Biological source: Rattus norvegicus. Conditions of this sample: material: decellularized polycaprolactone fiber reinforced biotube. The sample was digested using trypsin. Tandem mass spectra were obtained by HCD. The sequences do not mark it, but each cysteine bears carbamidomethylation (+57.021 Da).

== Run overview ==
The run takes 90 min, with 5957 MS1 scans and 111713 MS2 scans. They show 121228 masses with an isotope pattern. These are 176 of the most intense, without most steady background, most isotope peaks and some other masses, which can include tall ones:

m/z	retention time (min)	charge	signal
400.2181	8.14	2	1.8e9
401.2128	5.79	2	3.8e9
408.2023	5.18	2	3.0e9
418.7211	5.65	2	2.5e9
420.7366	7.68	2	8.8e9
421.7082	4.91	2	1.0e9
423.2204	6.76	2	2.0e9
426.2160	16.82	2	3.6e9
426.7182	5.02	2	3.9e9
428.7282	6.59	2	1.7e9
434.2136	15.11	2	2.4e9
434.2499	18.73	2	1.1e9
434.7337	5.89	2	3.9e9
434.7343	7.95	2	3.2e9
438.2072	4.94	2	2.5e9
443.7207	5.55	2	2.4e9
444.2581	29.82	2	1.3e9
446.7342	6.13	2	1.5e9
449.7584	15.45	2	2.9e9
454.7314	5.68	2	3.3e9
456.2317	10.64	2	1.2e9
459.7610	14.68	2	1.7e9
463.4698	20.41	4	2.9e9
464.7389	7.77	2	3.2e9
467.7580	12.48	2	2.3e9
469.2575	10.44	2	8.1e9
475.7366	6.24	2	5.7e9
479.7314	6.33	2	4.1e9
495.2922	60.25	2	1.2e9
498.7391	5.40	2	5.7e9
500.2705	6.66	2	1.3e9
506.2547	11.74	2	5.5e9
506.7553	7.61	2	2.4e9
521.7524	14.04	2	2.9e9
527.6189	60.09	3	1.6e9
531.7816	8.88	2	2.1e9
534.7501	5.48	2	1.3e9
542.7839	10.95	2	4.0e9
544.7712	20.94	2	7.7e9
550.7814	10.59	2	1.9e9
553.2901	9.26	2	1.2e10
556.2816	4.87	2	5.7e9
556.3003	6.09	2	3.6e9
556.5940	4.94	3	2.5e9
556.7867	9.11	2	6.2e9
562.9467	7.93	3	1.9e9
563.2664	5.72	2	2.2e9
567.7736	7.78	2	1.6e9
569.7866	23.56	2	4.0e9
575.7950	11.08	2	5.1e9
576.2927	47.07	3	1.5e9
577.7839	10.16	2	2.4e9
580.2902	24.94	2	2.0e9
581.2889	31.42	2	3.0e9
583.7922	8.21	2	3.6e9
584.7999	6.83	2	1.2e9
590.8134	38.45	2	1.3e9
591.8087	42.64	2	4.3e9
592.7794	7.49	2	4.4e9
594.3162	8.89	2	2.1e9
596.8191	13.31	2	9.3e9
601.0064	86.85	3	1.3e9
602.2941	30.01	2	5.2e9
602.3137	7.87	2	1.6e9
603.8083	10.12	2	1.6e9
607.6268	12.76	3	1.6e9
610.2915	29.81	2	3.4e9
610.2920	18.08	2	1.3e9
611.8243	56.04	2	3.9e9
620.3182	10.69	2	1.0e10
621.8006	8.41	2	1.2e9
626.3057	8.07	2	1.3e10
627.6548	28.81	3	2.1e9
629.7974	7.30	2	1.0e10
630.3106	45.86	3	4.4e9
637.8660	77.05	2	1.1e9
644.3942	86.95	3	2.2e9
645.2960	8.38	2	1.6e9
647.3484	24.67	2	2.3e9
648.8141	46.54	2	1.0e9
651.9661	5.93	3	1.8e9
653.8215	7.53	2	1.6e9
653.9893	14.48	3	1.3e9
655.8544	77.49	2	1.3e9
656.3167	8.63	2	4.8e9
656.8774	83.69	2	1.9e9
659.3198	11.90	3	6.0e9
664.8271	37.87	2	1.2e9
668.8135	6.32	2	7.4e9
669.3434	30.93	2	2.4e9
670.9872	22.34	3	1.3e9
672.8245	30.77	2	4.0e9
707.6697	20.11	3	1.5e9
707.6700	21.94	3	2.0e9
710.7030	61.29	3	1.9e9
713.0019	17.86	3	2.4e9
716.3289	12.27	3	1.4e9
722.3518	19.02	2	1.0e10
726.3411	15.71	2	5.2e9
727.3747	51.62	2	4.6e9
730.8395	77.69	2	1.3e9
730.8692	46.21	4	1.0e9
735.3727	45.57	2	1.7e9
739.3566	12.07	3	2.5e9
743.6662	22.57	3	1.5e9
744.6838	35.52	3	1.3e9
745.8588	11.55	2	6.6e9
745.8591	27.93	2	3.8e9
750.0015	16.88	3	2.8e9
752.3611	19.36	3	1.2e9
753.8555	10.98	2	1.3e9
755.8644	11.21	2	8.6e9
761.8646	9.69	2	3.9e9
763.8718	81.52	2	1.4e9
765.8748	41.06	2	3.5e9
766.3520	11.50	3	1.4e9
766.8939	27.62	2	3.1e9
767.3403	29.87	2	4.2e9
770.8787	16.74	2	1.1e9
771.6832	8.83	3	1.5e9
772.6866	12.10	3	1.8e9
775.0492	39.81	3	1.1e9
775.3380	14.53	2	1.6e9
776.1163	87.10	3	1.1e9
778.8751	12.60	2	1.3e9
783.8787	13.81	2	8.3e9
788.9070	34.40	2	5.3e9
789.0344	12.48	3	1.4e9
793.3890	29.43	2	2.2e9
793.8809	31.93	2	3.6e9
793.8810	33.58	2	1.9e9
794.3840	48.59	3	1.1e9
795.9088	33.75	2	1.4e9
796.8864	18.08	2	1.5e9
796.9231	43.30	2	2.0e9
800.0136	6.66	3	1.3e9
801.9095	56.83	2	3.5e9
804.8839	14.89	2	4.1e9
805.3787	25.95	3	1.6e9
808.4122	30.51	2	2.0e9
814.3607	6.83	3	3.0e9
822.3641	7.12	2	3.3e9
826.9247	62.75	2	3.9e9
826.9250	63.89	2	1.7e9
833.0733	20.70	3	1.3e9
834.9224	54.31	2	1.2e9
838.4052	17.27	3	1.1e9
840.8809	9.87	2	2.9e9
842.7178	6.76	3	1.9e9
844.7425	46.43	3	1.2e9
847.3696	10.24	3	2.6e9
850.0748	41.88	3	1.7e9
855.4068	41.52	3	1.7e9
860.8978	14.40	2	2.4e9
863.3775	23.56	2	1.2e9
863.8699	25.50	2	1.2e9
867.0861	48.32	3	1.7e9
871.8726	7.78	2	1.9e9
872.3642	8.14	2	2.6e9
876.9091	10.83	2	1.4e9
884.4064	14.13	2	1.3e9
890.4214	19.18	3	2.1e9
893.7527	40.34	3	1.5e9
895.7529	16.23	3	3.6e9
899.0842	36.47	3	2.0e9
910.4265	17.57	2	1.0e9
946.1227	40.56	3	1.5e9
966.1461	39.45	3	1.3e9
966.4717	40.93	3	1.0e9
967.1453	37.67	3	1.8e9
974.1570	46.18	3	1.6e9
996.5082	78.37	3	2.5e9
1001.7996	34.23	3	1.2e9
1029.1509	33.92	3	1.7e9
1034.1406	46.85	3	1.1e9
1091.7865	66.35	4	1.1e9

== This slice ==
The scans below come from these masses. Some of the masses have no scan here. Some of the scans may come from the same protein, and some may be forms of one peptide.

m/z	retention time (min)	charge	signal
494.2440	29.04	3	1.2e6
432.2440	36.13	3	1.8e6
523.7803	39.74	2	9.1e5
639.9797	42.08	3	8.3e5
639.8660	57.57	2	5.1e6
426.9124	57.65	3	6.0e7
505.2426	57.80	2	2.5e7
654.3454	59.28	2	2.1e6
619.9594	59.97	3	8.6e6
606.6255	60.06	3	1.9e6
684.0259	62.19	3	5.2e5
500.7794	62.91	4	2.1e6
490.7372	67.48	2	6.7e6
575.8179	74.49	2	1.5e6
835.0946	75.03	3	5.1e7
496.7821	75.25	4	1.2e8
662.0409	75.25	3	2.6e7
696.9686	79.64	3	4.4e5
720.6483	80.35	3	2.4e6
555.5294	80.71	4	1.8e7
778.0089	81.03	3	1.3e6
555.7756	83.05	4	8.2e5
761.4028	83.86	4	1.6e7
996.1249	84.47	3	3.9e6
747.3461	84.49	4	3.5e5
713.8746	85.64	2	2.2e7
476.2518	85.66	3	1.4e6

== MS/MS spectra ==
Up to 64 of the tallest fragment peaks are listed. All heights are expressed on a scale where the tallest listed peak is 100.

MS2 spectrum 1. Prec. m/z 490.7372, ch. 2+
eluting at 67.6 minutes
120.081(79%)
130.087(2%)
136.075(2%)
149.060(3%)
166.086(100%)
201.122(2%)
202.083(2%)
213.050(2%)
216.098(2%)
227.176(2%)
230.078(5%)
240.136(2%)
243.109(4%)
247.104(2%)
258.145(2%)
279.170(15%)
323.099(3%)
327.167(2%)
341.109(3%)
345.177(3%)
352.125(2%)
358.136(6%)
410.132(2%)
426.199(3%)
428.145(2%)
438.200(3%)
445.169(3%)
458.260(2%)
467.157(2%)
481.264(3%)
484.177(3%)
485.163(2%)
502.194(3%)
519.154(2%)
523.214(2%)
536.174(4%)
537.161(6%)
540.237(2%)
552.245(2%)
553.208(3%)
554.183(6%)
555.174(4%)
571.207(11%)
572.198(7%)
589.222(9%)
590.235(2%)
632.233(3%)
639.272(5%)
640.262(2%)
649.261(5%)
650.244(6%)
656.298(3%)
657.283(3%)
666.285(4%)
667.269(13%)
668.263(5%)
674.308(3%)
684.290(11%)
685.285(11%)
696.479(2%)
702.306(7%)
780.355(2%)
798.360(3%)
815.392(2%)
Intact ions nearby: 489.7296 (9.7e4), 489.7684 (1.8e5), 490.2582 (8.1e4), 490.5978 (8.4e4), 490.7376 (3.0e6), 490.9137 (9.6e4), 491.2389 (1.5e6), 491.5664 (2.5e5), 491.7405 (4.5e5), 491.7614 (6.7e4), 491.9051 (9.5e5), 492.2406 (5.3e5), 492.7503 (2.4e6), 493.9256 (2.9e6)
Ions assigned: 166.086 y1 +F | 279.170 y2 +L | 230.078 b2 +DN | 358.136 b3 +Q | 445.169 b4 +S | 502.194 b5 +G | 589.222 b6 +S | 702.306 b7 +L | 815.392 b8 +L | 213.050 b2-NH3 | 341.109 b3-NH3 | 428.145 b4-NH3 | 484.177 b5-H2O | 485.163 b5-NH3 | 571.207 b6-H2O | 572.198 b6-NH3 | 684.290 b7-H2O | 685.285 b7-NH3 | 798.360 b8-NH3 | 202.083 a2 | 674.308 a7 | 201.122 internal SL | 216.098 internal QS | 227.176 internal LL | 240.136 internal GSL-H2O | 243.109 internal NQ | 258.145 internal GSL | 345.177 internal SGSL | 120.081 imm F
Peptide candidates:
#1 DNQSGSLLF | confident

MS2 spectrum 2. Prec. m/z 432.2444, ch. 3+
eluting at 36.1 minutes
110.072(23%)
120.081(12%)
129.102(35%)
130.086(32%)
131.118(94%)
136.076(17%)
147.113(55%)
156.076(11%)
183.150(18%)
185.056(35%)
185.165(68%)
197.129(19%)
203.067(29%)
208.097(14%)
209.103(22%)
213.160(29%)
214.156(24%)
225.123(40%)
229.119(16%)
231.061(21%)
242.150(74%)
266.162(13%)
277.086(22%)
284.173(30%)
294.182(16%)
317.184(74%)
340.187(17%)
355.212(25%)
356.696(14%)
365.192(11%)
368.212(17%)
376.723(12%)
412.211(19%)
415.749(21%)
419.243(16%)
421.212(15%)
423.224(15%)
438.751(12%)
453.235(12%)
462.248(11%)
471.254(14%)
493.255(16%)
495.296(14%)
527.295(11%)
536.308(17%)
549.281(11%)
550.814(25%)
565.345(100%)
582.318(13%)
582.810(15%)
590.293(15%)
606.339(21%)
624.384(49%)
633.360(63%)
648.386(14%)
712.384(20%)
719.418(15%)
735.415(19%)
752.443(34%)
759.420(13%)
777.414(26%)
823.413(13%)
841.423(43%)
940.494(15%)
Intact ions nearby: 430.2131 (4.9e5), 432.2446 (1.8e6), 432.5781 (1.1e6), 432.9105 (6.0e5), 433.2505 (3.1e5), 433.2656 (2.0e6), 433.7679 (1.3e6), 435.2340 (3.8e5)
Ions assigned: 147.113 y1 +K | 284.173 y2 +H | 355.212 y3 +A | 565.345 y5 +PL | 712.384 y6 +M[Oxidation] | 356.696 y6²⁺ | 841.423 y7 +E | 421.212 y7²⁺ | 940.494 y8 +V | 527.295 y9²⁺ +L | 242.150 b2 +LQ | 129.102 y1-H2O | 130.086 y1-NH3 | 266.162 y2-H2O | 648.386 y6-CH4SO | 823.413 y7-H2O | 412.211 y7-H2O²⁺ | 495.296 y9-CH4SO²⁺ | 582.318 y10-H2O²⁺ | 582.810 y10-NH3²⁺ | 225.123 b2-NH3 | 214.156 a2 | 419.243 internal PLAH | 110.072 imm H
Peptide candidates:
#1 LQLVEM[Oxidation]PLAHK | confident

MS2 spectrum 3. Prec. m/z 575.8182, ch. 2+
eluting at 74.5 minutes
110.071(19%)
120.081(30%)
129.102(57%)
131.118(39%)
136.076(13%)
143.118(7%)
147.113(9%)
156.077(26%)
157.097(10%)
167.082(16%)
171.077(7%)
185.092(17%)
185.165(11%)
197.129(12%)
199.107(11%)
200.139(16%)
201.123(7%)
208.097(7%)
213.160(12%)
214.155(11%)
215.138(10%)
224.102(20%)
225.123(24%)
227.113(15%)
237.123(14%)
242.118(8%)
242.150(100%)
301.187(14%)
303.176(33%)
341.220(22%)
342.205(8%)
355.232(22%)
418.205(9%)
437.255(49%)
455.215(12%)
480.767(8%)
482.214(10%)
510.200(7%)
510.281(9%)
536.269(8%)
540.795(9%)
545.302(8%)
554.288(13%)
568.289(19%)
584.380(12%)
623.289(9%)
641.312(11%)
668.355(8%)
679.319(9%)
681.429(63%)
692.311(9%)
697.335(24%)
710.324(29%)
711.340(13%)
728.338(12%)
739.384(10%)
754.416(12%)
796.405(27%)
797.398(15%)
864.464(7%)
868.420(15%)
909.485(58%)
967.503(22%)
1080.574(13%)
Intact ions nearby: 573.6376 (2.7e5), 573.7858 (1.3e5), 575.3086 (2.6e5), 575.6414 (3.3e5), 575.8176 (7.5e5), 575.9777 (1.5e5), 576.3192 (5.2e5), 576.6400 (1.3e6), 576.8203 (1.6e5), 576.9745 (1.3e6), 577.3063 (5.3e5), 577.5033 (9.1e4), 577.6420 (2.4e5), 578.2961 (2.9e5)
Against scan 2, the neutral mass is about 144.09 Da lighter. Shared peaks include that scan's b2. Moved by the same mass: that scan's y6 to 568.289 (y5 here), y7 to 697.335 (y6 here), y8 to 796.405 (y7 here).
Ions assigned: 156.077 y1 +H | 227.113 y2 +A | 437.255 y4 +PL | 568.289 y5 +M | 697.335 y6 +E | 796.405 y7 +V | 909.485 y8 +L | 242.150 b2 +LQ | 355.232 b3 +L | 679.319 y6-H2O | 225.123 b2-NH3 | 214.155 a2 | 341.220 internal QLV | 342.205 internal LVE | 110.071 imm H
Peptide candidates:
#1 LQLVEMPLAH | confident

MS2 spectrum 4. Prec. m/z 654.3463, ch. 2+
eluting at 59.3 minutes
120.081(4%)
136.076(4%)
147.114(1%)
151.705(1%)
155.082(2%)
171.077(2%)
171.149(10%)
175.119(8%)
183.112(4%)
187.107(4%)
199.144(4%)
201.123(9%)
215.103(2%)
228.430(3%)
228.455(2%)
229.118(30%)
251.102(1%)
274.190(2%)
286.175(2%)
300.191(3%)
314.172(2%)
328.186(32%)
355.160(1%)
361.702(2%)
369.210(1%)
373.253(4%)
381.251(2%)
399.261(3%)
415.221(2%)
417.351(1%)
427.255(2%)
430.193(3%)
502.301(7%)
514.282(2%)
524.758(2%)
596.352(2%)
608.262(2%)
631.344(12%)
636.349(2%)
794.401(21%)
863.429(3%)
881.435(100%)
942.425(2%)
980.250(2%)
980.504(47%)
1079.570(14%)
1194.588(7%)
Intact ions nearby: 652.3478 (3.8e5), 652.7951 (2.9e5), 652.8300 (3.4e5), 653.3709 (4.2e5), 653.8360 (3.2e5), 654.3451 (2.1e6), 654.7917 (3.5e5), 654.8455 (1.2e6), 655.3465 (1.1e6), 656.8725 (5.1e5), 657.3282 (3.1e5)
Ions assigned: 175.119 y1 +R | 274.190 y2 +V | 373.253 y3 +V | 502.301 y4 +E | 631.344 y5 +E | 794.401 y6 +Y | 881.435 y7 +S | 980.504 y8 +V | 1079.570 y9 +V | 1194.588 y10 +D | 229.118 b2 +LD | 328.186 b3 +V | 427.255 b4 +V | 514.282 b5 +S | 863.429 y7-H2O | 201.123 a2 | 300.191 a3 | 399.261 a4 | 171.149 internal VV-CO | 187.107 internal VS | 199.144 internal VV | 215.103 internal DV | 251.102 internal SY | 286.175 internal VVS | 314.172 internal DVV | 136.076 imm Y
Peptide candidates:
#1 LDVVSYEEVVR | confident

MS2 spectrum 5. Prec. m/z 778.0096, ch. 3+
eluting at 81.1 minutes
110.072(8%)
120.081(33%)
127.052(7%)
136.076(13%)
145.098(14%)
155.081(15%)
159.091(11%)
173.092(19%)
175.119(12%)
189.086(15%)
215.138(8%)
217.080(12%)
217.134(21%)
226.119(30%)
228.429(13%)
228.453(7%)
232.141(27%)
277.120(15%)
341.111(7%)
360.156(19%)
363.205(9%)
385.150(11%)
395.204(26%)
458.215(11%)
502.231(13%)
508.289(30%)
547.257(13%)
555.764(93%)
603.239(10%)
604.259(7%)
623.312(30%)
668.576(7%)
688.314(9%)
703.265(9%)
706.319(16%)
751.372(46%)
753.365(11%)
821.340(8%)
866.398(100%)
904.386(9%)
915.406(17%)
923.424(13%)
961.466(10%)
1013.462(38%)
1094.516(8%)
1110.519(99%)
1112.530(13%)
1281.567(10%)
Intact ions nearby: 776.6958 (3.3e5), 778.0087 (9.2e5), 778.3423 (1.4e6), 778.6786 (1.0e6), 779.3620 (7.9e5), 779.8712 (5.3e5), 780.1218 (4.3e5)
Ions assigned: 175.119 y1 +R | 232.141 y2 +G | 395.204 y3 +Y | 508.289 y4 +I | 623.312 y5 +D | 751.372 y6 +Q | 866.398 y7 +D | 1013.462 y8 +F | 1110.519 y9 +P | 555.764 y9²⁺ | 173.092 b2 +AT | 706.319 b6 | 821.340 b7 +D | 547.257 y9-NH3²⁺ | 155.081 b2-H2O | 226.119 b3-H2O | 502.231 b5-H2O | 688.314 b6-H2O | 904.386 b8-H2O | 145.098 a2 | 189.086 internal DT-CO | 217.080 internal DT | 277.120 internal FE | 360.156 internal PFD | 603.239 internal PFDQD | 120.081 imm F | 136.076 imm Y | 159.091 imm W
Peptide candidates:
#1 ATAFEWDTEGNPFDQDIYGR | confident

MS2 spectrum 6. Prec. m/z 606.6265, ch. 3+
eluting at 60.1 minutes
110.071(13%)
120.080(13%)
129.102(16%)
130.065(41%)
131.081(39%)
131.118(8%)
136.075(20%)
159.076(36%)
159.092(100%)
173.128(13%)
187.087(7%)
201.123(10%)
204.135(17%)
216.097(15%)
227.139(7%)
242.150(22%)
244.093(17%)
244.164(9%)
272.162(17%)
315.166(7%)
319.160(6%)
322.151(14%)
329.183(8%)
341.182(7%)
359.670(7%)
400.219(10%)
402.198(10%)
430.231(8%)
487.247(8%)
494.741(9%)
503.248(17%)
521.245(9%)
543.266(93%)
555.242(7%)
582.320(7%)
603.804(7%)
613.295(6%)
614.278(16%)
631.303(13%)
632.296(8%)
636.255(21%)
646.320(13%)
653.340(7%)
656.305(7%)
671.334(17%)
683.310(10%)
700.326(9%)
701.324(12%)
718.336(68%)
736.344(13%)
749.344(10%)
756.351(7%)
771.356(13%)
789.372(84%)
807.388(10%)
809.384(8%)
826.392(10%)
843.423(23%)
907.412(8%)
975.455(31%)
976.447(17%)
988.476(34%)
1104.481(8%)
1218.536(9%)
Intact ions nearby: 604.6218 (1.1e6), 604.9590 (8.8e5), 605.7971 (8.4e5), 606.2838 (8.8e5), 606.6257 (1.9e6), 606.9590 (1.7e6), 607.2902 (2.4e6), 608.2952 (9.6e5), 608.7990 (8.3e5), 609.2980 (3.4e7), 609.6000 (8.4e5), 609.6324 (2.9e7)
Ions assigned: none
Peptide candidates: unknown

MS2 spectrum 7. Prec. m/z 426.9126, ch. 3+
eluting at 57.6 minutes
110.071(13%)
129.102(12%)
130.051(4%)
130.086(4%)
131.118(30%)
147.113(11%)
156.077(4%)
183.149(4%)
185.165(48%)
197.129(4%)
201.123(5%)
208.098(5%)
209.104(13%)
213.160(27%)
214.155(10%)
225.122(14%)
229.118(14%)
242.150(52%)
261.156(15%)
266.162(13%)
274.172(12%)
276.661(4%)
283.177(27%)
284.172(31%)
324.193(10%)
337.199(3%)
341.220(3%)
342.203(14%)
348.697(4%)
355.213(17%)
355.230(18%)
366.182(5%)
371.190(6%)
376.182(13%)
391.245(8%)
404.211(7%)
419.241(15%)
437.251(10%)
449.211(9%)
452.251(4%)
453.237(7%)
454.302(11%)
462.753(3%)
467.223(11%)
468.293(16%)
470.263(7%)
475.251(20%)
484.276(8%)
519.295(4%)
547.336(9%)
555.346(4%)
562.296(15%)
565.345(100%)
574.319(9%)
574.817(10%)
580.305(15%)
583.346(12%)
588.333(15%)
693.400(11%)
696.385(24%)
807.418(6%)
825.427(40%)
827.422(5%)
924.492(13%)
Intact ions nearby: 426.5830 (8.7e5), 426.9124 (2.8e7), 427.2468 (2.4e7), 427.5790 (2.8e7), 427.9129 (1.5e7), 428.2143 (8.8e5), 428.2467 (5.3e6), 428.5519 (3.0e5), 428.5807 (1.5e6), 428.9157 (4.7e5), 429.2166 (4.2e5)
Compared with scan 2, this peptide measures about 16.00 Da lighter. The peaks in common include scan 2's b2, y1, y2, y3 and y5. Shifted by that mass, divided by the ion's charge: that scan's y6 to 696.385, y6²⁺ to 348.697, y7 to 825.427, y8 to 924.492, y9²⁺ to 519.295.
Ions assigned: 147.113 y1 +K | 284.172 y2 +H | 355.213 y3 +A | 468.293 y4 +L | 565.345 y5 +P | 283.177 y5²⁺ | 696.385 y6 +M | 348.697 y6²⁺ | 825.427 y7 +E | 924.492 y8 +V | 462.753 y8²⁺ | 519.295 y9²⁺ +L | 242.150 b2 +LQ | 355.230 b3 +L | 454.302 b4 +V | 583.346 b5 +E | 129.102 y1-H2O | 130.086 y1-NH3 | 266.162 y2-H2O | 337.199 y3-H2O | 807.418 y7-H2O | 404.211 y7-H2O²⁺ | 574.319 y10-H2O²⁺ | 225.122 b2-NH3 | 214.155 a2 | 555.346 a5 | 185.165 internal LV-CO | 201.123 internal VE-CO | 209.104 internal AH | 213.160 internal LV | 229.118 internal VE | 324.193 internal LVE-H2O | 341.220 internal QLV | 342.203 internal LVE | 419.241 internal PLAH | 470.263 internal QLVE | 110.071 imm H | 574.817 y10-H2O²⁺ iso1
Peptide candidates:
#1 LQLVEMPLAHK | confident

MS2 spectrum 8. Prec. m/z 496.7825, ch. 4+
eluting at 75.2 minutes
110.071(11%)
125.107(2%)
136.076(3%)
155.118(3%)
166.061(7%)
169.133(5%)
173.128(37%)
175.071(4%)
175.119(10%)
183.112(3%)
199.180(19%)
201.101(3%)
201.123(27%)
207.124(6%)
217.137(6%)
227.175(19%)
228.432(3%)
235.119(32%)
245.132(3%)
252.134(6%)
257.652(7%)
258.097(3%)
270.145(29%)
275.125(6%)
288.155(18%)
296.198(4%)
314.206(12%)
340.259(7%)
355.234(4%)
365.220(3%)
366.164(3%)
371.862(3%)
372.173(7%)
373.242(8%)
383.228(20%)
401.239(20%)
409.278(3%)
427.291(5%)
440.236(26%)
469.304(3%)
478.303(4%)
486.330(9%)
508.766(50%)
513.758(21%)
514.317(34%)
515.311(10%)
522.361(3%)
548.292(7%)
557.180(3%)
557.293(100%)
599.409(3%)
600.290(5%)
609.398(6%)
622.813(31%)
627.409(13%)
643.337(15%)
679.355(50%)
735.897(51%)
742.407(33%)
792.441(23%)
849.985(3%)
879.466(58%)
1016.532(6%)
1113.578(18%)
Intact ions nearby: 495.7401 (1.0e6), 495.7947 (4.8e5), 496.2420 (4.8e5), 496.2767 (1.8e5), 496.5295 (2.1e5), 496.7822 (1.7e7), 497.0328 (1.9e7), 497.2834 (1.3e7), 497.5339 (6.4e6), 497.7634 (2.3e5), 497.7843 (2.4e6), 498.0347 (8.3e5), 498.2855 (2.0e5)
Ions assigned: 175.119 y1 +R | 257.652 y4²⁺ +PLE | 643.337 y5 +E | 742.407 y6 +V | 879.466 y7 +H | 440.236 y7²⁺ | 1016.532 y8 +H | 508.766 y8²⁺ | 1113.578 y9 +P | 557.293 y9²⁺ | 371.862 y9³⁺ | 622.813 y10²⁺ +M | 679.355 y11²⁺ +L | 792.441 y13²⁺ +II | 201.123 b2 +LS | 288.155 b3 +S | 401.239 b4 +L | 514.317 b5 +I | 627.409 b6 +I | 548.292 y9-H2O²⁺ | 183.112 b2-H2O | 270.145 b3-H2O | 383.228 b4-H2O | 609.398 b6-H2O | 173.128 a2 | 373.242 a4 | 486.330 a5 | 599.409 a6 | 175.071 internal SS | 199.180 internal LI-CO | 207.124 internal PH-CO | 217.137 internal LM-CO | 227.175 internal LI | 235.119 internal PH | 245.132 internal LM | 275.125 internal HH | 296.198 internal SLI-H2O | 314.206 internal SLI | 340.259 internal LII | 427.291 internal SLII | 600.290 internal PHHVE | 110.071 imm H
Peptide candidates:
#1 LSSLIILMPHHVEPLER | confident

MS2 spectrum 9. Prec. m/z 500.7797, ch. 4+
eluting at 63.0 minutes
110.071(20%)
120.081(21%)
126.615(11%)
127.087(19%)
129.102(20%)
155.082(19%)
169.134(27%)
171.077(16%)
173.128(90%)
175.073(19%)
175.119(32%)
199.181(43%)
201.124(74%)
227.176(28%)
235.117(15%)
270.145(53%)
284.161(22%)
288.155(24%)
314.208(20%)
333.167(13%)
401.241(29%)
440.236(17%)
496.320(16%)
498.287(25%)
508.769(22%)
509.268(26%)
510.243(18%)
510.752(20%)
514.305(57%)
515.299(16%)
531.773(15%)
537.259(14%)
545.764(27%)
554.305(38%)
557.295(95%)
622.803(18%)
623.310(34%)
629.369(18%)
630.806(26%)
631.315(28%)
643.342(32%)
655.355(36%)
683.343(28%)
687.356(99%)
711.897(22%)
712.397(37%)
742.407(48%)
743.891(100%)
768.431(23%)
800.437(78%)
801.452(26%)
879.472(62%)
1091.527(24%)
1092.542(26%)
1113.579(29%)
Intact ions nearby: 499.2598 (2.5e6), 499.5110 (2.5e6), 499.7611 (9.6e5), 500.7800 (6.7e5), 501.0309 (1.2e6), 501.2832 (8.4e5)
Compared with scan 8, this peptide measures about 15.99 Da heavier. The peaks in common include scan 8's y1, y5, y6, y7, y7²⁺, y8²⁺, y9 and y9²⁺. Shifted by that mass, divided by the ion's charge: that scan's y10²⁺ to 630.806, y11²⁺ to 687.356, y13²⁺ to 800.437.
Ions assigned: 175.119 y1 +R | 514.305 y4 +PLE | 643.342 y5 +E | 742.407 y6 +V | 879.472 y7 +H | 440.236 y7²⁺ | 508.769 y8²⁺ +H | 1113.579 y9 +P | 557.295 y9²⁺ | 630.806 y10²⁺ +M[Oxidation] | 687.356 y11²⁺ +L | 743.891 y12²⁺ +I | 800.437 y13²⁺ +I | 201.124 b2 +LS | 288.155 b3 +S | 401.241 b4 +L | 655.355 y11-CH4SO²⁺ | 711.897 y12-CH4SO²⁺ | 270.145 b3-H2O | 496.320 b5-H2O | 173.128 a2 | 175.073 internal SS | 199.181 internal LI-CO | 227.176 internal LI | 235.117 internal PH | 314.208 internal SLI | 110.071 imm H | 509.268 y8²⁺ iso1 | 712.397 y12-CH4SO²⁺ iso1
Peptide candidates:
#1 LSSLIILM[Oxidation]PHHVEPLER | confident

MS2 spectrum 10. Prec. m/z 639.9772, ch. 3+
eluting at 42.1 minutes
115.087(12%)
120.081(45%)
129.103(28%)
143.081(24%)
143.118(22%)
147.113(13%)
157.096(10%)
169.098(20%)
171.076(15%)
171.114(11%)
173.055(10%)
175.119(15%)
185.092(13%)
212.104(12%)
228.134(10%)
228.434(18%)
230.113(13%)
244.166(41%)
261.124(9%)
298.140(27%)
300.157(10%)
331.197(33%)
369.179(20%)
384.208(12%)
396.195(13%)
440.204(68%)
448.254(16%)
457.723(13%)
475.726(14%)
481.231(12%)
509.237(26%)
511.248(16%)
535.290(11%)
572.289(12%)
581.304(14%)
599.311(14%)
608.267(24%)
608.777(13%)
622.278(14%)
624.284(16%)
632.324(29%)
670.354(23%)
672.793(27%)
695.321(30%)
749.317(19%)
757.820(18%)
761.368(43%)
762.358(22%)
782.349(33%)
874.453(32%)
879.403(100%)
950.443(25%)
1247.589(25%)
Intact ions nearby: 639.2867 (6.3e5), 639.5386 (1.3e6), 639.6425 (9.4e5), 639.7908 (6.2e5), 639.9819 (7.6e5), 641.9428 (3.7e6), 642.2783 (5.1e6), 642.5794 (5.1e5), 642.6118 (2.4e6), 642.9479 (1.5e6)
Ions assigned: 147.113 y1 +K | 448.254 y4 +PFG | 535.290 y5 +S | 695.321 y6 +C | 782.349 y7 +S | 879.403 y8 +P | 440.204 y8²⁺ | 950.443 y9 +A | 475.726 y9²⁺ | 1247.589 y12 +PAE | 624.284 y12²⁺ | 143.081 b2 +AA | 230.113 b3 +S | 599.311 b7 | 670.354 b8 +A | 129.103 y1-H2O | 212.104 b3-H2O | 581.304 b7-H2O | 115.087 a2 | 143.118 internal VA-CO | 157.096 internal PS-CO | 169.098 internal AP | 171.114 internal VA | 185.092 internal PS | 228.134 internal QV | 298.140 internal PAE | 369.179 internal APAE | 120.081 imm F
Peptide candidates:
#1 AASAAQVAPAEAPSCSPFGK via the M+1 peak | confident

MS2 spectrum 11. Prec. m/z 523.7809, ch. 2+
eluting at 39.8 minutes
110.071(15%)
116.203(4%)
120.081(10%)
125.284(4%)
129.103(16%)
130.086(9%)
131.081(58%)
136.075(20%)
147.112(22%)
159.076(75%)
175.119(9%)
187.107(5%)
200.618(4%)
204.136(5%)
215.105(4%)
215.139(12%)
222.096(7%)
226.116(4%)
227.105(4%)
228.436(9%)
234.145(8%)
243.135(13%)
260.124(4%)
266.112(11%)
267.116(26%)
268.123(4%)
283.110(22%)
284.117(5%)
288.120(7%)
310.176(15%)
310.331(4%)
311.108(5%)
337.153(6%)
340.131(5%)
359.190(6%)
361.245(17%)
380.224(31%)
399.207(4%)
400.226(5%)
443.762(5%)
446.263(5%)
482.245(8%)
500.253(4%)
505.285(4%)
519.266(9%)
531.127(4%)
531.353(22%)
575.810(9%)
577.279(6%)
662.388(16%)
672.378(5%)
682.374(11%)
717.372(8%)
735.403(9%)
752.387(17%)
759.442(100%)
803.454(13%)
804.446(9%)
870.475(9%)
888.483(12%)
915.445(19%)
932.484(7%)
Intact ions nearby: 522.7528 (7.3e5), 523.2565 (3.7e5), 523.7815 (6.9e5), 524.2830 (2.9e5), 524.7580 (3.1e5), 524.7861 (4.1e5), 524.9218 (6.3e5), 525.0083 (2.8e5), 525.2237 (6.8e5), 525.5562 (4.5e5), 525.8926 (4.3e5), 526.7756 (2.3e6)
Ions assigned: 147.112 y1 +K | 361.245 y3 +TL | 531.353 y5 +GI | 662.388 y6 +M | 759.442 y7 +P | 380.224 y7²⁺ | 888.483 y8 +E | 159.076 b2 +SA | 288.120 b3 +E | 129.103 y1-H2O | 130.086 y1-NH3 | 870.475 y8-H2O | 131.081 a2 | 260.124 a3 | 215.139 internal IT | 399.207 internal PMGI | 500.253 internal PMGIT
Peptide candidates:
#1 SAEPMGITLK | confident

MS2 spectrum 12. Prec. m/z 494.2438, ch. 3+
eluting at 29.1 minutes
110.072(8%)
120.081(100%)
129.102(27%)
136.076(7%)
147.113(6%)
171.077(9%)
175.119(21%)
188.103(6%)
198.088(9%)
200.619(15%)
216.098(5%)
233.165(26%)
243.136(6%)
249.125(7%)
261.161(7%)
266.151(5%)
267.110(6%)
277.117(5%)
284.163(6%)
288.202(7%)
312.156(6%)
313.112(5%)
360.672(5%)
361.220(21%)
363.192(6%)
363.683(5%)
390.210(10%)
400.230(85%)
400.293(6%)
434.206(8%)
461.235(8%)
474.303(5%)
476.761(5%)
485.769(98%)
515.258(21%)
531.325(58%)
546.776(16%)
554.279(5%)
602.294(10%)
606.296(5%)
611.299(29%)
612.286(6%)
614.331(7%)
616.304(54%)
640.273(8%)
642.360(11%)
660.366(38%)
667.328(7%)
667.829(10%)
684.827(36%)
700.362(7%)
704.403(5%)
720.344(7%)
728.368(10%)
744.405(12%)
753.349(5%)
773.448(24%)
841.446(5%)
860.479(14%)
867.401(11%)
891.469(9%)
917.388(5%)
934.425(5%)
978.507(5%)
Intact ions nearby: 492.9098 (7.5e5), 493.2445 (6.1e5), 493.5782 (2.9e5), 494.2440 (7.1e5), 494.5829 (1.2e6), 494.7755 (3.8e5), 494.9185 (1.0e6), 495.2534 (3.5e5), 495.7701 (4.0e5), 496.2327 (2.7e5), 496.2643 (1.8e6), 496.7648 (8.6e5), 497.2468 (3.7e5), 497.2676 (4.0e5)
Ions assigned: 175.119 y1 +R | 400.230 y3 +PQ | 200.619 y3²⁺ | 515.258 y4 +D | 614.331 y5 +V | 728.368 y6 +N | 841.446 y7 +L | 554.279 y9²⁺ +HE | 667.328 y11²⁺ +PE | 640.273 b5 | 753.349 b6 +L | 867.401 b7 +N | 434.206 b7²⁺ | 249.125 y4-H2O²⁺ | 312.156 internal VDP | 110.072 imm H | 120.081 imm F | 667.829 y11²⁺ iso1
Peptide candidates:
#1 FPEHELNVDPQR | confident
Further peaks fit a co-eluting peptide: QSLEGLSVR/2 at m/z 494.77, with 216.098 b2 | 361.220 y3 | 474.303 y4 | 531.325 y5 | 660.366 y6 | 773.448 y7 | 860.479 y8

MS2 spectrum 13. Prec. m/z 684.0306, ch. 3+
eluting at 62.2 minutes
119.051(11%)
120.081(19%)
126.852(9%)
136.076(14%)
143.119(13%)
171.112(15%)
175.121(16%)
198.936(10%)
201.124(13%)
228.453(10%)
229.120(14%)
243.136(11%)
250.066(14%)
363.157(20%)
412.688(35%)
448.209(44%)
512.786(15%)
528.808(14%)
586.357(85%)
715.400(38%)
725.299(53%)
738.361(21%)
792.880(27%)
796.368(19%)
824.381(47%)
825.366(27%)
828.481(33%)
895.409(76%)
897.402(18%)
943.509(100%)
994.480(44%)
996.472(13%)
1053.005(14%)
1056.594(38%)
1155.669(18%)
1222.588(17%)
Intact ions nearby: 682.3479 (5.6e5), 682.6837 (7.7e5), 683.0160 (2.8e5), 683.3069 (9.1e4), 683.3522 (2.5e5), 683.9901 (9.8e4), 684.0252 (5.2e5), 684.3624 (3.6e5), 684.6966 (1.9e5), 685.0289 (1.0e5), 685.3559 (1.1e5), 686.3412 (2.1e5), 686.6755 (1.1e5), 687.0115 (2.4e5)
Ions assigned: 586.357 y5 | 715.400 y6 +E | 828.481 y7 +I | 943.509 y8 +D | 1056.594 y9 +L | 528.808 y9²⁺ | 1155.669 y10 +V | 725.299 b6 | 363.157 b6²⁺ | 824.381 b7 +V | 412.688 b7²⁺ | 895.409 b8 +A | 448.209 b8²⁺ | 994.480 b9 +V | 1222.588 b11 +LD | 143.119 internal VA-CO | 171.112 internal VA | 201.124 internal LD-CO | 229.120 internal LD | 243.136 internal IE
Peptide candidates:
#1 IHECGQVAVLDIEPQTLK | probable

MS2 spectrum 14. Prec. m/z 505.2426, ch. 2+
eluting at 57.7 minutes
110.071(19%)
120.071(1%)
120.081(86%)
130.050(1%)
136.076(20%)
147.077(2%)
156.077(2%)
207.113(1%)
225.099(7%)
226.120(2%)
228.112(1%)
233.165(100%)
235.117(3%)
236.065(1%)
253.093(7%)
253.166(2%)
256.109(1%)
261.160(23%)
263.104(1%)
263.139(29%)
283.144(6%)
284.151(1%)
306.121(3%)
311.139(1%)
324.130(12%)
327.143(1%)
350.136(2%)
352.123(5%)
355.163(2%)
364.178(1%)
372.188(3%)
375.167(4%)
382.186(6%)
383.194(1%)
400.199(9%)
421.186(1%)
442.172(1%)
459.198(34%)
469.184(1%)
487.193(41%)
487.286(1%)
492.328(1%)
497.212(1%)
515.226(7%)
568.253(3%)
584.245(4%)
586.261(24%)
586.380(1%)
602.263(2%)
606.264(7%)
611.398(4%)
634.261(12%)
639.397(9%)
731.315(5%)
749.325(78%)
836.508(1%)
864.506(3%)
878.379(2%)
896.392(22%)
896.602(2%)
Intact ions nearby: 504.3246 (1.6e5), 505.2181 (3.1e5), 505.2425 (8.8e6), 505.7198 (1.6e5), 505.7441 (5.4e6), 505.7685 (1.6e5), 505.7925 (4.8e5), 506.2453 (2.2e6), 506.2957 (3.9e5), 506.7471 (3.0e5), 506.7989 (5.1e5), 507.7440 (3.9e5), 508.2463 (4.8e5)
Ions assigned: 263.139 y2 +PF | 400.199 y3 +H | 515.226 y4 +D | 586.261 y5 +A | 749.325 y6 +Y | 375.167 y6²⁺ | 896.392 y7 +F | 261.160 b2 +LF | 382.186 y3-H2O | 497.212 y4-H2O | 568.253 y5-H2O | 731.315 y6-H2O | 878.379 y7-H2O | 233.165 a2 | 225.099 internal DH-CO | 253.093 internal DH | 283.144 internal FY-CO | 311.139 internal FY | 324.130 internal ADH | 350.136 internal YAD | 421.186 internal ADHP | 487.193 internal YADH | 110.071 imm H | 120.081 imm F | 136.076 imm Y
Peptide candidates:
#1 LFYADHPF | confident

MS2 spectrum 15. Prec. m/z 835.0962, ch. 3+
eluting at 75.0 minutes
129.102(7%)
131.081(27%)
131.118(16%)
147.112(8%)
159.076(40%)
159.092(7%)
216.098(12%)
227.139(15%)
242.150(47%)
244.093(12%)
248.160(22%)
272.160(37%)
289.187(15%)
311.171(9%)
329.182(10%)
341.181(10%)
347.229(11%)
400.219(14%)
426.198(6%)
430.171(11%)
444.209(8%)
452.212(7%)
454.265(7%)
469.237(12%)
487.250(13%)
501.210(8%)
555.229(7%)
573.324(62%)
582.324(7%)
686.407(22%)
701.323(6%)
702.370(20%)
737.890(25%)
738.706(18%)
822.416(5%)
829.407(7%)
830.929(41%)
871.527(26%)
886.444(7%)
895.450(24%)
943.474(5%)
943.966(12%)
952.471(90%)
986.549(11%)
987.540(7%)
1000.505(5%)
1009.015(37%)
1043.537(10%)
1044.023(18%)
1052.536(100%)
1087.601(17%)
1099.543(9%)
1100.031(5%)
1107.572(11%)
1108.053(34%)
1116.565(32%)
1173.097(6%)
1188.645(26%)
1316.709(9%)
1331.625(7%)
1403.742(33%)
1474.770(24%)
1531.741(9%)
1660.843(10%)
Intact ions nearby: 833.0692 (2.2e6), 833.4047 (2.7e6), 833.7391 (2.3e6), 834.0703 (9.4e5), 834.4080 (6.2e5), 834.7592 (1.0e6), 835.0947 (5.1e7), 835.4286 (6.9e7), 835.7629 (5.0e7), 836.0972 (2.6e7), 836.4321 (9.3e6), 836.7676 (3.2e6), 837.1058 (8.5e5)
Ions assigned: 147.112 y1 +K | 248.160 y2 +T | 347.229 y3 +V | 573.324 y5 +PE | 686.407 y6 +L | 871.527 y8 +GK | 986.549 y9 +D | 1087.601 y10 +T | 1188.645 y11 +T | 1316.709 y12 +Q | 1403.742 y13 +S | 702.370 y13²⁺ | 1474.770 y14 +A | 737.890 y14²⁺ | 1660.843 y15 +W | 830.929 y15²⁺ | 895.450 y16²⁺ +E | 952.471 y17²⁺ +N | 1009.015 y18²⁺ +I | 1052.536 y19²⁺ +S | 1116.565 y20²⁺ +Q | 1173.097 y21²⁺ +L | 159.076 b2 +SA | 272.160 b3 +L | 400.219 b4 +Q | 487.250 b5 +S | 129.102 y1-H2O | 822.416 y15-NH3²⁺ | 886.444 y16-H2O²⁺ | 943.474 y17-H2O²⁺ | 943.966 y17-NH3²⁺ | 1000.505 y18-NH3²⁺ | 1044.023 y19-NH3²⁺ | 1108.053 y20-NH3²⁺ | 469.237 b5-H2O | 582.324 b6-H2O | 131.081 a2 | 216.098 internal QS | 242.150 internal LQ | 244.093 internal NE | 311.171 internal LQS-H2O | 329.182 internal LQS | 430.171 internal NEW | 444.209 internal SINE | 501.210 internal NEWA | 159.092 imm W
Peptide candidates:
#1 SALQSINEWASQTTDGKLPEVTK | confident

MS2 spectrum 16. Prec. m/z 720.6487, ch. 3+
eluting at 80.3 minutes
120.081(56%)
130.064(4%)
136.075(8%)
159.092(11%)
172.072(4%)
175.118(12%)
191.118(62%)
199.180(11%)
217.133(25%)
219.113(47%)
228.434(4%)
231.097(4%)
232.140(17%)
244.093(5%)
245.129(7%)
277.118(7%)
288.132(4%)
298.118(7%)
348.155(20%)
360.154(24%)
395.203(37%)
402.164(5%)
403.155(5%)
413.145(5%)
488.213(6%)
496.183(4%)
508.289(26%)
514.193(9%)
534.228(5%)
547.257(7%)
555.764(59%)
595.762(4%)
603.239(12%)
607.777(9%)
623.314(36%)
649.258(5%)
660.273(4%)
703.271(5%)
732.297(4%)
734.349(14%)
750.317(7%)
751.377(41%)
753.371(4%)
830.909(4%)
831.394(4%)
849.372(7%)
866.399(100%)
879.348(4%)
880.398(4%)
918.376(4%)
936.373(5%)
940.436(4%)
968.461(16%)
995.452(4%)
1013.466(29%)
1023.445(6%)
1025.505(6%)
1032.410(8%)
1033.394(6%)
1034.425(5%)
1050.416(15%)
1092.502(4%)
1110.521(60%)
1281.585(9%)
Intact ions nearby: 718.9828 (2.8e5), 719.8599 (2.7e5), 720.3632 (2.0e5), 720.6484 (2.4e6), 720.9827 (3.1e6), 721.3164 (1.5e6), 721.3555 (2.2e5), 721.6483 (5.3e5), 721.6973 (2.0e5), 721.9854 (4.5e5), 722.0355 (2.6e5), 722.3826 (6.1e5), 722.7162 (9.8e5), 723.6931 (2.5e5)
Against scan 5, the neutral mass is about 172.08 Da lighter. Recurring here: scan 5's y3, y4, y5, y6, y7, y8, y9 and y9²⁺. Shifted by that mass: scan 5's b7 to 649.258 (b5 here).
Ions assigned: 175.118 y1 +R | 232.140 y2 +G | 395.203 y3 +Y | 508.289 y4 +I | 623.314 y5 +D | 751.377 y6 +Q | 866.399 y7 +D | 1013.466 y8 +F | 1110.521 y9 +P | 555.764 y9²⁺ | 1281.585 y11 +GN | 219.113 b2 +AF | 348.155 b3 +E | 649.258 b5 +WD | 879.348 b7 +TE | 936.373 b8 +G | 1050.416 b9 +N | 734.349 y6-NH3 | 849.372 y7-NH3 | 995.452 y8-H2O | 1092.502 y9-H2O | 732.297 b6-H2O | 1032.410 b9-H2O | 1033.394 b9-NH3 | 191.118 a2 | 172.072 internal GN | 217.133 internal PF-CO | 231.097 internal TE | 244.093 internal DQ | 245.129 internal PF | 277.118 internal FE | 360.154 internal PFD | 402.164 internal TEGN | 488.213 internal PFDQ | 603.239 internal PFDQD | 120.081 imm F | 136.075 imm Y | 159.092 imm W
Peptide candidates:
#1 AFEWDTEGNPFDQDIYGR | confident

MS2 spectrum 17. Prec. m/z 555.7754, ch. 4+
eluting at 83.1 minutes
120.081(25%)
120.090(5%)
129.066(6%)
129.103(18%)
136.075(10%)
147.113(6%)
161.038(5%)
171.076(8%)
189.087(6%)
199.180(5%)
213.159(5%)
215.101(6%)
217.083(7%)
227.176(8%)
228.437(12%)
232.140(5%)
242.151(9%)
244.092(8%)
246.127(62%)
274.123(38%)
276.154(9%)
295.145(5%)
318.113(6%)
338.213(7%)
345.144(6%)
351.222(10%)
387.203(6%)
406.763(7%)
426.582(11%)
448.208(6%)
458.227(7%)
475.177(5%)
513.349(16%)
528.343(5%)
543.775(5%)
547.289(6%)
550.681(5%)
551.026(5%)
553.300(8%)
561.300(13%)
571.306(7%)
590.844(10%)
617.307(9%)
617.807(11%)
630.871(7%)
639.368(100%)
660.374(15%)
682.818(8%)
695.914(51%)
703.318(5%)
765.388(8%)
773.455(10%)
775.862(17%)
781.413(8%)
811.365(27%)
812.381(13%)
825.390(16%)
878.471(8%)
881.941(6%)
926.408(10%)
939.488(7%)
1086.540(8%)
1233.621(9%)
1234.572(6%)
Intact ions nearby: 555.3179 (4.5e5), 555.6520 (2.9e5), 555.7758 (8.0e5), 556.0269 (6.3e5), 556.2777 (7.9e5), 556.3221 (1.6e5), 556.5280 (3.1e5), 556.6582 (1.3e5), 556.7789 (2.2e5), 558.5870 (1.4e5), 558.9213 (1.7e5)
Ions assigned: 147.113 y1 +K | 276.154 y2 +E | 811.365 y6 | 1086.540 y8 +FK | 543.775 y8²⁺ | 1233.621 y9 +F | 617.307 y9²⁺ | 682.818 y10²⁺ +M | 775.862 y12²⁺ +N[Deamidated]A | 825.390 y13²⁺ +V | 881.941 y14²⁺ +L | 217.083 b2 +TD | 345.144 b4 +GA | 458.227 b5 +L | 571.306 b6 +L | 129.103 y1-H2O | 553.300 b6-H2O | 189.087 a2 | 242.151 internal GAL | 244.092 internal DGA | 318.113 internal N[Deamidated]AM | 120.081 imm F | 617.807 y9²⁺ iso1
Peptide candidates:
#1 TDGALLVN[Deamidated]AMFFKPHWDEK | probable

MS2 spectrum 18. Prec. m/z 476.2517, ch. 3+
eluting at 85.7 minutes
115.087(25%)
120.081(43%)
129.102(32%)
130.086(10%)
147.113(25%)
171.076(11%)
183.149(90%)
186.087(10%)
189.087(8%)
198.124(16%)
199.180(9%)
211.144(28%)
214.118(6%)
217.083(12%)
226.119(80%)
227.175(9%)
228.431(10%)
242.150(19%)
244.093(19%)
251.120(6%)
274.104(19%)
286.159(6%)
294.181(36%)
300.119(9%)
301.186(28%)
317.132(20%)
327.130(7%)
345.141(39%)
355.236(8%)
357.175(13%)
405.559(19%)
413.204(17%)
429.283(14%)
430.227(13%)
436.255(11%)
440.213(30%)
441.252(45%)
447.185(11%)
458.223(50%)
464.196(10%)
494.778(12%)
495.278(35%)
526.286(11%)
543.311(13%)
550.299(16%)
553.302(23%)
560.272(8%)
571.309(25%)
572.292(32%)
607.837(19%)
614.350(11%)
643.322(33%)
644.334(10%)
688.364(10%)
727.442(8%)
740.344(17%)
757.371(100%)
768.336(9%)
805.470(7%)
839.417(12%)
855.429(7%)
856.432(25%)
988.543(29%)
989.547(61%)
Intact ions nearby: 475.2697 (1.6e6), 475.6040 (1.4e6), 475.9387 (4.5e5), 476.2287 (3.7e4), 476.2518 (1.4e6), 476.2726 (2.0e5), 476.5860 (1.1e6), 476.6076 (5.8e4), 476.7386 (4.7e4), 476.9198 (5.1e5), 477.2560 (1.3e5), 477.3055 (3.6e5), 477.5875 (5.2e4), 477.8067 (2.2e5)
Against scan 17, this peptide measures about 793.34 Da lighter. Shared peaks include scan 17's b2, b4, b5, b6 and y1.
Ions assigned: 147.113 y1 +K | 294.181 y2 +F | 441.252 y3 +F | 572.292 y4 +M | 643.322 y5 +A | 757.371 y6 +N | 856.432 y7 +V | 217.083 b2 +TD | 274.104 b3 +G | 345.141 b4 +A | 458.223 b5 +L | 571.309 b6 +L | 129.102 y1-H2O | 130.086 y1-NH3 | 740.344 y6-NH3 | 839.417 y7-NH3 | 327.130 b4-H2O | 440.213 b5-H2O | 553.302 b6-H2O | 189.087 a2 | 430.227 a5 | 543.311 a6 | 186.087 internal NA | 199.180 internal LL-CO | 214.118 internal VN | 227.175 internal LL | 242.150 internal GAL | 244.093 internal DGA | 355.236 internal GALL | 357.175 internal DGAL | 464.196 internal NAMF | 120.081 imm F
Peptide candidates:
#1 TDGALLVNAMFFK | confident

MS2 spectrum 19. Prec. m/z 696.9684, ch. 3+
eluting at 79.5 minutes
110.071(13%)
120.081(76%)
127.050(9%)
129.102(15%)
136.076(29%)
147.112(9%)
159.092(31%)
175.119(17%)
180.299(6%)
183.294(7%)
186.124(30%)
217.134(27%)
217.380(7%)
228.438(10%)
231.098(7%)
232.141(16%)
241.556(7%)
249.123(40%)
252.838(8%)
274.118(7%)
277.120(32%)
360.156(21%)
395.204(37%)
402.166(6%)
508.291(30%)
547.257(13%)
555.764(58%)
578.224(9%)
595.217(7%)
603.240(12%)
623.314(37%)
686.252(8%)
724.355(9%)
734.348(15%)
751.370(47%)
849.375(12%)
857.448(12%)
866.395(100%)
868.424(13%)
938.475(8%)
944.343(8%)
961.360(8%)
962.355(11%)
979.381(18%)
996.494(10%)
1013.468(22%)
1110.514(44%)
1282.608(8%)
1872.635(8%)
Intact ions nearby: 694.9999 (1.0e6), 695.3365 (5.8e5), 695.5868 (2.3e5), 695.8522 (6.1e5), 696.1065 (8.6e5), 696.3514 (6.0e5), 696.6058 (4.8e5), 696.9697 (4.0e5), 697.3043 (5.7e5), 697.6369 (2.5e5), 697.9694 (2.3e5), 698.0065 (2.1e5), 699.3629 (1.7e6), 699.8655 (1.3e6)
Relative to scan 16, the neutral mass is about 71.04 Da lighter. Shared peaks include scan 16's y3, y4, y5, y6, y7, y8, y9 and y9²⁺. Shifted by that mass: that scan's b3 to 277.120 (b2 here), b5 to 578.224 (b4 here), b9 to 979.381 (b8 here).
Ions assigned: 175.119 y1 +R | 232.141 y2 +G | 395.204 y3 +Y | 508.291 y4 +I | 623.314 y5 +D | 751.370 y6 +Q | 866.395 y7 +D | 1013.468 y8 +F | 1110.514 y9 +P | 555.764 y9²⁺ | 277.120 b2 +FE | 578.224 b4 +WD | 979.381 b8 | 734.348 y6-NH3 | 849.375 y7-NH3 | 547.257 y9-NH3²⁺ | 961.360 b8-H2O | 962.355 b8-NH3 | 249.123 a2 | 231.098 internal TE | 360.156 internal PFD | 603.240 internal PFDQD | 120.081 imm F | 136.076 imm Y | 159.092 imm W
Peptide candidates:
#1 FEWDTEGNPFDQDIYGR | confident

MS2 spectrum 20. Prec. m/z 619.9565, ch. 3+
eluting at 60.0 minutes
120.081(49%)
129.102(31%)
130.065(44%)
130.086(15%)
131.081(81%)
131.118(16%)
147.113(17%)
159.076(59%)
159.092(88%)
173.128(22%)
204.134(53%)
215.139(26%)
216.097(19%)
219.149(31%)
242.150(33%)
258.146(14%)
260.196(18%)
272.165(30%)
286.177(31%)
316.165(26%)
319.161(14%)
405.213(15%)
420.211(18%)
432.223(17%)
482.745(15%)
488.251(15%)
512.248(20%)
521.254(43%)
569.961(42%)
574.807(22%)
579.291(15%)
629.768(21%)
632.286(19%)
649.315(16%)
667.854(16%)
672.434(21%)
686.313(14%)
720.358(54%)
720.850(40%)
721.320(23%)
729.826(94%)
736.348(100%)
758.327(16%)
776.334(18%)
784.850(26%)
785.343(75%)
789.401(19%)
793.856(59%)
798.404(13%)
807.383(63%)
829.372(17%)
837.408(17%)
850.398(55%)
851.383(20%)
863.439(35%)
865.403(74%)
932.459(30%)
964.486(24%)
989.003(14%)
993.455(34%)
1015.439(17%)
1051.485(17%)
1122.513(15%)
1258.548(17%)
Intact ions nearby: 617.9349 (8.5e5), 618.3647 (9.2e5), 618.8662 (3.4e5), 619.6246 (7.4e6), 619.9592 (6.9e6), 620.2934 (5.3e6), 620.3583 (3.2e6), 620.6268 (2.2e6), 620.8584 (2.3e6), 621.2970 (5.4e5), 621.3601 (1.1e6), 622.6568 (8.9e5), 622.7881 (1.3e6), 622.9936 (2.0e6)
Against scan 15, the neutral mass is about 645.42 Da lighter. Recurring here: scan 15's b2 and y1. Moved by the same mass, divided by the ion's charge: scan 15's y17²⁺ to 629.768 (y11²⁺ here), y18²⁺ to 686.313 (y12²⁺ here), y19²⁺ to 729.826 (y13²⁺ here), y20²⁺ to 793.856 (y14²⁺ here), y21²⁺ to 850.398 (y15²⁺ here).
Ions assigned: 147.113 y1 +K | 204.134 y2 +G | 319.161 y3 +D | 420.211 y4 +T | 521.254 y5 +T | 649.315 y6 +Q | 736.348 y7 +S | 807.383 y8 +A | 993.455 y9 +W | 629.768 y11²⁺ +NE[Cation:Na] | 686.313 y12²⁺ +I | 729.826 y13²⁺ +S | 793.856 y14²⁺ +Q | 850.398 y15²⁺ +L | 159.076 b2 +SA | 865.403 b8 | 1051.485 b9 +W | 1122.513 b10 +A | 129.102 y1-H2O | 130.086 y1-NH3 | 632.286 y6-NH3 | 721.320 y13-NH3²⁺ | 784.850 y14-H2O²⁺ | 785.343 y14-NH3²⁺ | 131.081 a2 | 837.408 a8 | 216.097 internal QS | 242.150 internal LQ | 159.092 imm W
Peptide candidates:
#1 SALQSINEWASQTTDGK with a sodium ion in place of a proton (+21.982 Da); the site is not settled | probable

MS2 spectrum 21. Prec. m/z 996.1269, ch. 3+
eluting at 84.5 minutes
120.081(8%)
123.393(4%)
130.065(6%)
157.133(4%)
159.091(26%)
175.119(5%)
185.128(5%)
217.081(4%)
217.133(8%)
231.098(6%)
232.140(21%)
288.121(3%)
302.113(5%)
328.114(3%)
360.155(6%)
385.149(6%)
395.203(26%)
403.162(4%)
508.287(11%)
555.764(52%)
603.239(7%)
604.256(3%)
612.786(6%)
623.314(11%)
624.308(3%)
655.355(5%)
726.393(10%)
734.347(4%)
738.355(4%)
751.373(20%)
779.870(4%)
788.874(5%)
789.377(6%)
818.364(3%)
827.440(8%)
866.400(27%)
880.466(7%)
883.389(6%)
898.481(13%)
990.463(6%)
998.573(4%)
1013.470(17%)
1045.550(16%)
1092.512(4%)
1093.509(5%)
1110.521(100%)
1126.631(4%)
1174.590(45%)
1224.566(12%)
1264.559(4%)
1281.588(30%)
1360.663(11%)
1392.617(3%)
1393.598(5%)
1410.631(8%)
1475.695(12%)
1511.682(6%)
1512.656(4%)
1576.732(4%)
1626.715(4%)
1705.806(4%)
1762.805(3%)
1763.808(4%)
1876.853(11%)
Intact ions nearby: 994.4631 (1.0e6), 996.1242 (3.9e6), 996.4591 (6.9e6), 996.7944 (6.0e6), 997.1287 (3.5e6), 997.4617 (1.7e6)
Against scan 5, the neutral mass is about 654.35 Da heavier. Recurring here: scan 5's y3, y4, y5, y6, y7, y8, y9 and y9²⁺. Shifted by that mass: scan 5's b2 to 827.440 (b8 here), b6 to 1360.663 (b12 here), b7 to 1475.695 (b13 here).
Ions assigned: 175.119 y1 +R | 232.140 y2 +G | 395.203 y3 +Y | 508.287 y4 +I | 623.314 y5 +D | 751.373 y6 +Q | 866.400 y7 +D | 1013.470 y8 +F | 1110.521 y9 +P | 555.764 y9²⁺ | 1224.566 y10 +N | 612.786 y10²⁺ | 1281.588 y11 +G | 1410.631 y12 +E | 1511.682 y13 +T | 1626.715 y14 +D | 185.128 b2 +LA | 655.355 b6 | 726.393 b7 +A | 827.440 b8 +T | 898.481 b9 +A | 1045.550 b10 +F | 1174.590 b11 +E | 1360.663 b12 +W | 1475.695 b13 +D | 738.355 b13²⁺ | 1576.732 b14 +T | 788.874 b14²⁺ | 1762.805 b16 +EG | 1876.853 b17 +N | 734.347 y6-NH3 | 1092.512 y9-H2O | 1264.559 y11-NH3 | 1392.617 y12-H2O | 1393.598 y12-NH3 | 880.466 b9-H2O | 779.870 b14-H2O²⁺ | 157.133 a2 | 217.081 internal DT | 231.098 internal TE | 288.121 internal TEG | 302.113 internal WD | 360.155 internal PFD | 385.149 internal WDT-H2O | 403.162 internal WDT | 603.239 internal PFDQD | 120.081 imm F | 159.091 imm W | 789.377 b14²⁺ iso1 | 1763.808 b16 iso1
Peptide candidates:
#1 LASVFHATAFEWDTEGNPFDQDIYGR | confident

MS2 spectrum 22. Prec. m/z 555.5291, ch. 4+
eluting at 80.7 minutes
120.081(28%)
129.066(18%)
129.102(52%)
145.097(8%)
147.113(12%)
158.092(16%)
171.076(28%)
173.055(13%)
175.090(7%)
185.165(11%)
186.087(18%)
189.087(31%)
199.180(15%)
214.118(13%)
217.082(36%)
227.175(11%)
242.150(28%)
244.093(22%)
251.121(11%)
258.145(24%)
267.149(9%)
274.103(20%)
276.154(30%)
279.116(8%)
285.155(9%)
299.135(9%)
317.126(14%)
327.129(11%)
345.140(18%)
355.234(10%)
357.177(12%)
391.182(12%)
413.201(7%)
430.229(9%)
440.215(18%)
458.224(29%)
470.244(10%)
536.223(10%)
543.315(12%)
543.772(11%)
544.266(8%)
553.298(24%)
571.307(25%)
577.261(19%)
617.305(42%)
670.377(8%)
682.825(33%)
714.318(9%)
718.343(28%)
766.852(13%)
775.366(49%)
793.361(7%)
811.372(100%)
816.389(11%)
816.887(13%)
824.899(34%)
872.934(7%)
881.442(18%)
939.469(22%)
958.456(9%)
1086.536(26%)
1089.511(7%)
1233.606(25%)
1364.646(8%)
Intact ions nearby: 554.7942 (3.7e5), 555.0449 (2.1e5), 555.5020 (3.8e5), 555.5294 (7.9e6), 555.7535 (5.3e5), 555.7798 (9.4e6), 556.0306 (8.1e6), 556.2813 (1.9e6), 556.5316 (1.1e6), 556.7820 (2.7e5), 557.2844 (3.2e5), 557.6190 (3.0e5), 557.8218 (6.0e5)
Against scan 17, the neutral mass is about 0.99 Da lighter. Recurring here: that scan's y1, y2, y6, y8, y8²⁺, y9, y9²⁺ and y10²⁺. Moved by the same mass, divided by the ion's charge: scan 17's y12²⁺ to 775.366, y13²⁺ to 824.899, y14²⁺ to 881.442.
Ions assigned: 147.113 y1 +K | 276.154 y2 +E | 391.182 y3 +D | 577.261 y4 +W | 714.318 y5 +H | 811.372 y6 +P | 939.469 y7 +K | 1086.536 y8 +F | 543.772 y8²⁺ | 1233.606 y9 +F | 617.305 y9²⁺ | 1364.646 y10 +M | 682.825 y10²⁺ | 718.343 y11²⁺ +A | 775.366 y12²⁺ +N | 824.899 y13²⁺ +V | 881.442 y14²⁺ +L | 217.082 b2 +TD | 274.103 b3 +G | 345.140 b4 +A | 458.224 b5 +L | 571.307 b6 +L | 670.377 b7 +V | 129.102 y1-H2O | 258.145 y2-H2O | 793.361 y6-H2O | 766.852 y12-NH3²⁺ | 816.389 y13-NH3²⁺ | 872.934 y14-NH3²⁺ | 327.129 b4-H2O | 440.215 b5-H2O | 553.298 b6-H2O | 189.087 a2 | 430.229 a5 | 543.315 a6 | 129.066 internal GA | 158.092 internal NA-CO | 173.055 internal DG | 186.087 internal NA | 199.180 internal LL-CO | 214.118 internal VN | 227.175 internal LL | 242.150 internal GAL | 244.093 internal DGA | 251.121 internal MF-CO | 279.116 internal MF | 285.155 internal VNA | 317.126 internal NAM | 355.234 internal GALL | 357.177 internal DGAL | 536.223 internal PHWD | 120.081 imm F | 816.887 y13-NH3²⁺ iso1
Peptide candidates:
#1 TDGALLVNAMFFKPHWDEK | confident

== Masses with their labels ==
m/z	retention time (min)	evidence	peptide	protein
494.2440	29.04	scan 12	FPEHELNVDPQR	Hyou1
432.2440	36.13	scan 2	LQLVEM[Oxidation]PLAHK	Serpinh1
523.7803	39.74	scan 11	SAEPMGITLK	Mpp1
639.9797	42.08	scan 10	AASAAQVAPAEAPSCSPFGK via the M+1 peak	Mpp1
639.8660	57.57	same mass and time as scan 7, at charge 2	LQLVEMPLAHK	Serpinh1
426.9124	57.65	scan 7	LQLVEMPLAHK	Serpinh1
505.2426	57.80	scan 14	LFYADHPF	Serpinh1
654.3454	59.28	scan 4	LDVVSYEEVVR	Mpp1
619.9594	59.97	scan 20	SALQSINEWASQTTDGK with a sodium ion in place of a proton (+21.982 Da); the site is not settled	Serpinh1
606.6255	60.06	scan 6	unknown	-
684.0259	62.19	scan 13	IHECGQVAVLDIEPQTLK	Mpp1
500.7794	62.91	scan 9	LSSLIILM[Oxidation]PHHVEPLER	Serpinh1
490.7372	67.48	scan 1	DNQSGSLLF	Serpinh1
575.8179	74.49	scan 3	LQLVEMPLAH	Serpinh1
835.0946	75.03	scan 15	SALQSINEWASQTTDGKLPEVTK	Serpinh1
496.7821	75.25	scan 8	LSSLIILMPHHVEPLER	Serpinh1
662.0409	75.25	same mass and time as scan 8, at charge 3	LSSLIILMPHHVEPLER	Serpinh1
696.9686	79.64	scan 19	FEWDTEGNPFDQDIYGR	Serpinh1
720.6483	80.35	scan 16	AFEWDTEGNPFDQDIYGR	Serpinh1
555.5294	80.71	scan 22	TDGALLVNAMFFKPHWDEK	Serpinh1
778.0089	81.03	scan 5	ATAFEWDTEGNPFDQDIYGR	Serpinh1
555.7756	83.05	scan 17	TDGALLVN[Deamidated]AMFFKPHWDEK	Serpinh1
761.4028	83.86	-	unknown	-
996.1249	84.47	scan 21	LASVFHATAFEWDTEGNPFDQDIYGR	Serpinh1
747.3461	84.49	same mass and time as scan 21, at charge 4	LASVFHATAFEWDTEGNPFDQDIYGR	Serpinh1
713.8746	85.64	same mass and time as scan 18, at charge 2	TDGALLVNAMFFK	Serpinh1
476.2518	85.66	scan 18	TDGALLVNAMFFK	Serpinh1

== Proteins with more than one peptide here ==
- Scans 1, 2, 3, 5, 7, 8, 9, 14, 15, 16, 17, 18, 19, 20, 21 and 22: 13 peptides of Serpin H1 (Serpinh1, P29457). These scans cover residues 167-189, 194-212, 252-279, 347-372, 380-387 and 393-401 of its 417 residues.
- Scans 4, 10, 11 and 13: 4 peptides of 55 kDa erythrocyte membrane protein (Mpp1, Q6F6B2). These scans cover residues 78-87, 229-248, 267-277 and 370-387 of its 467 residues.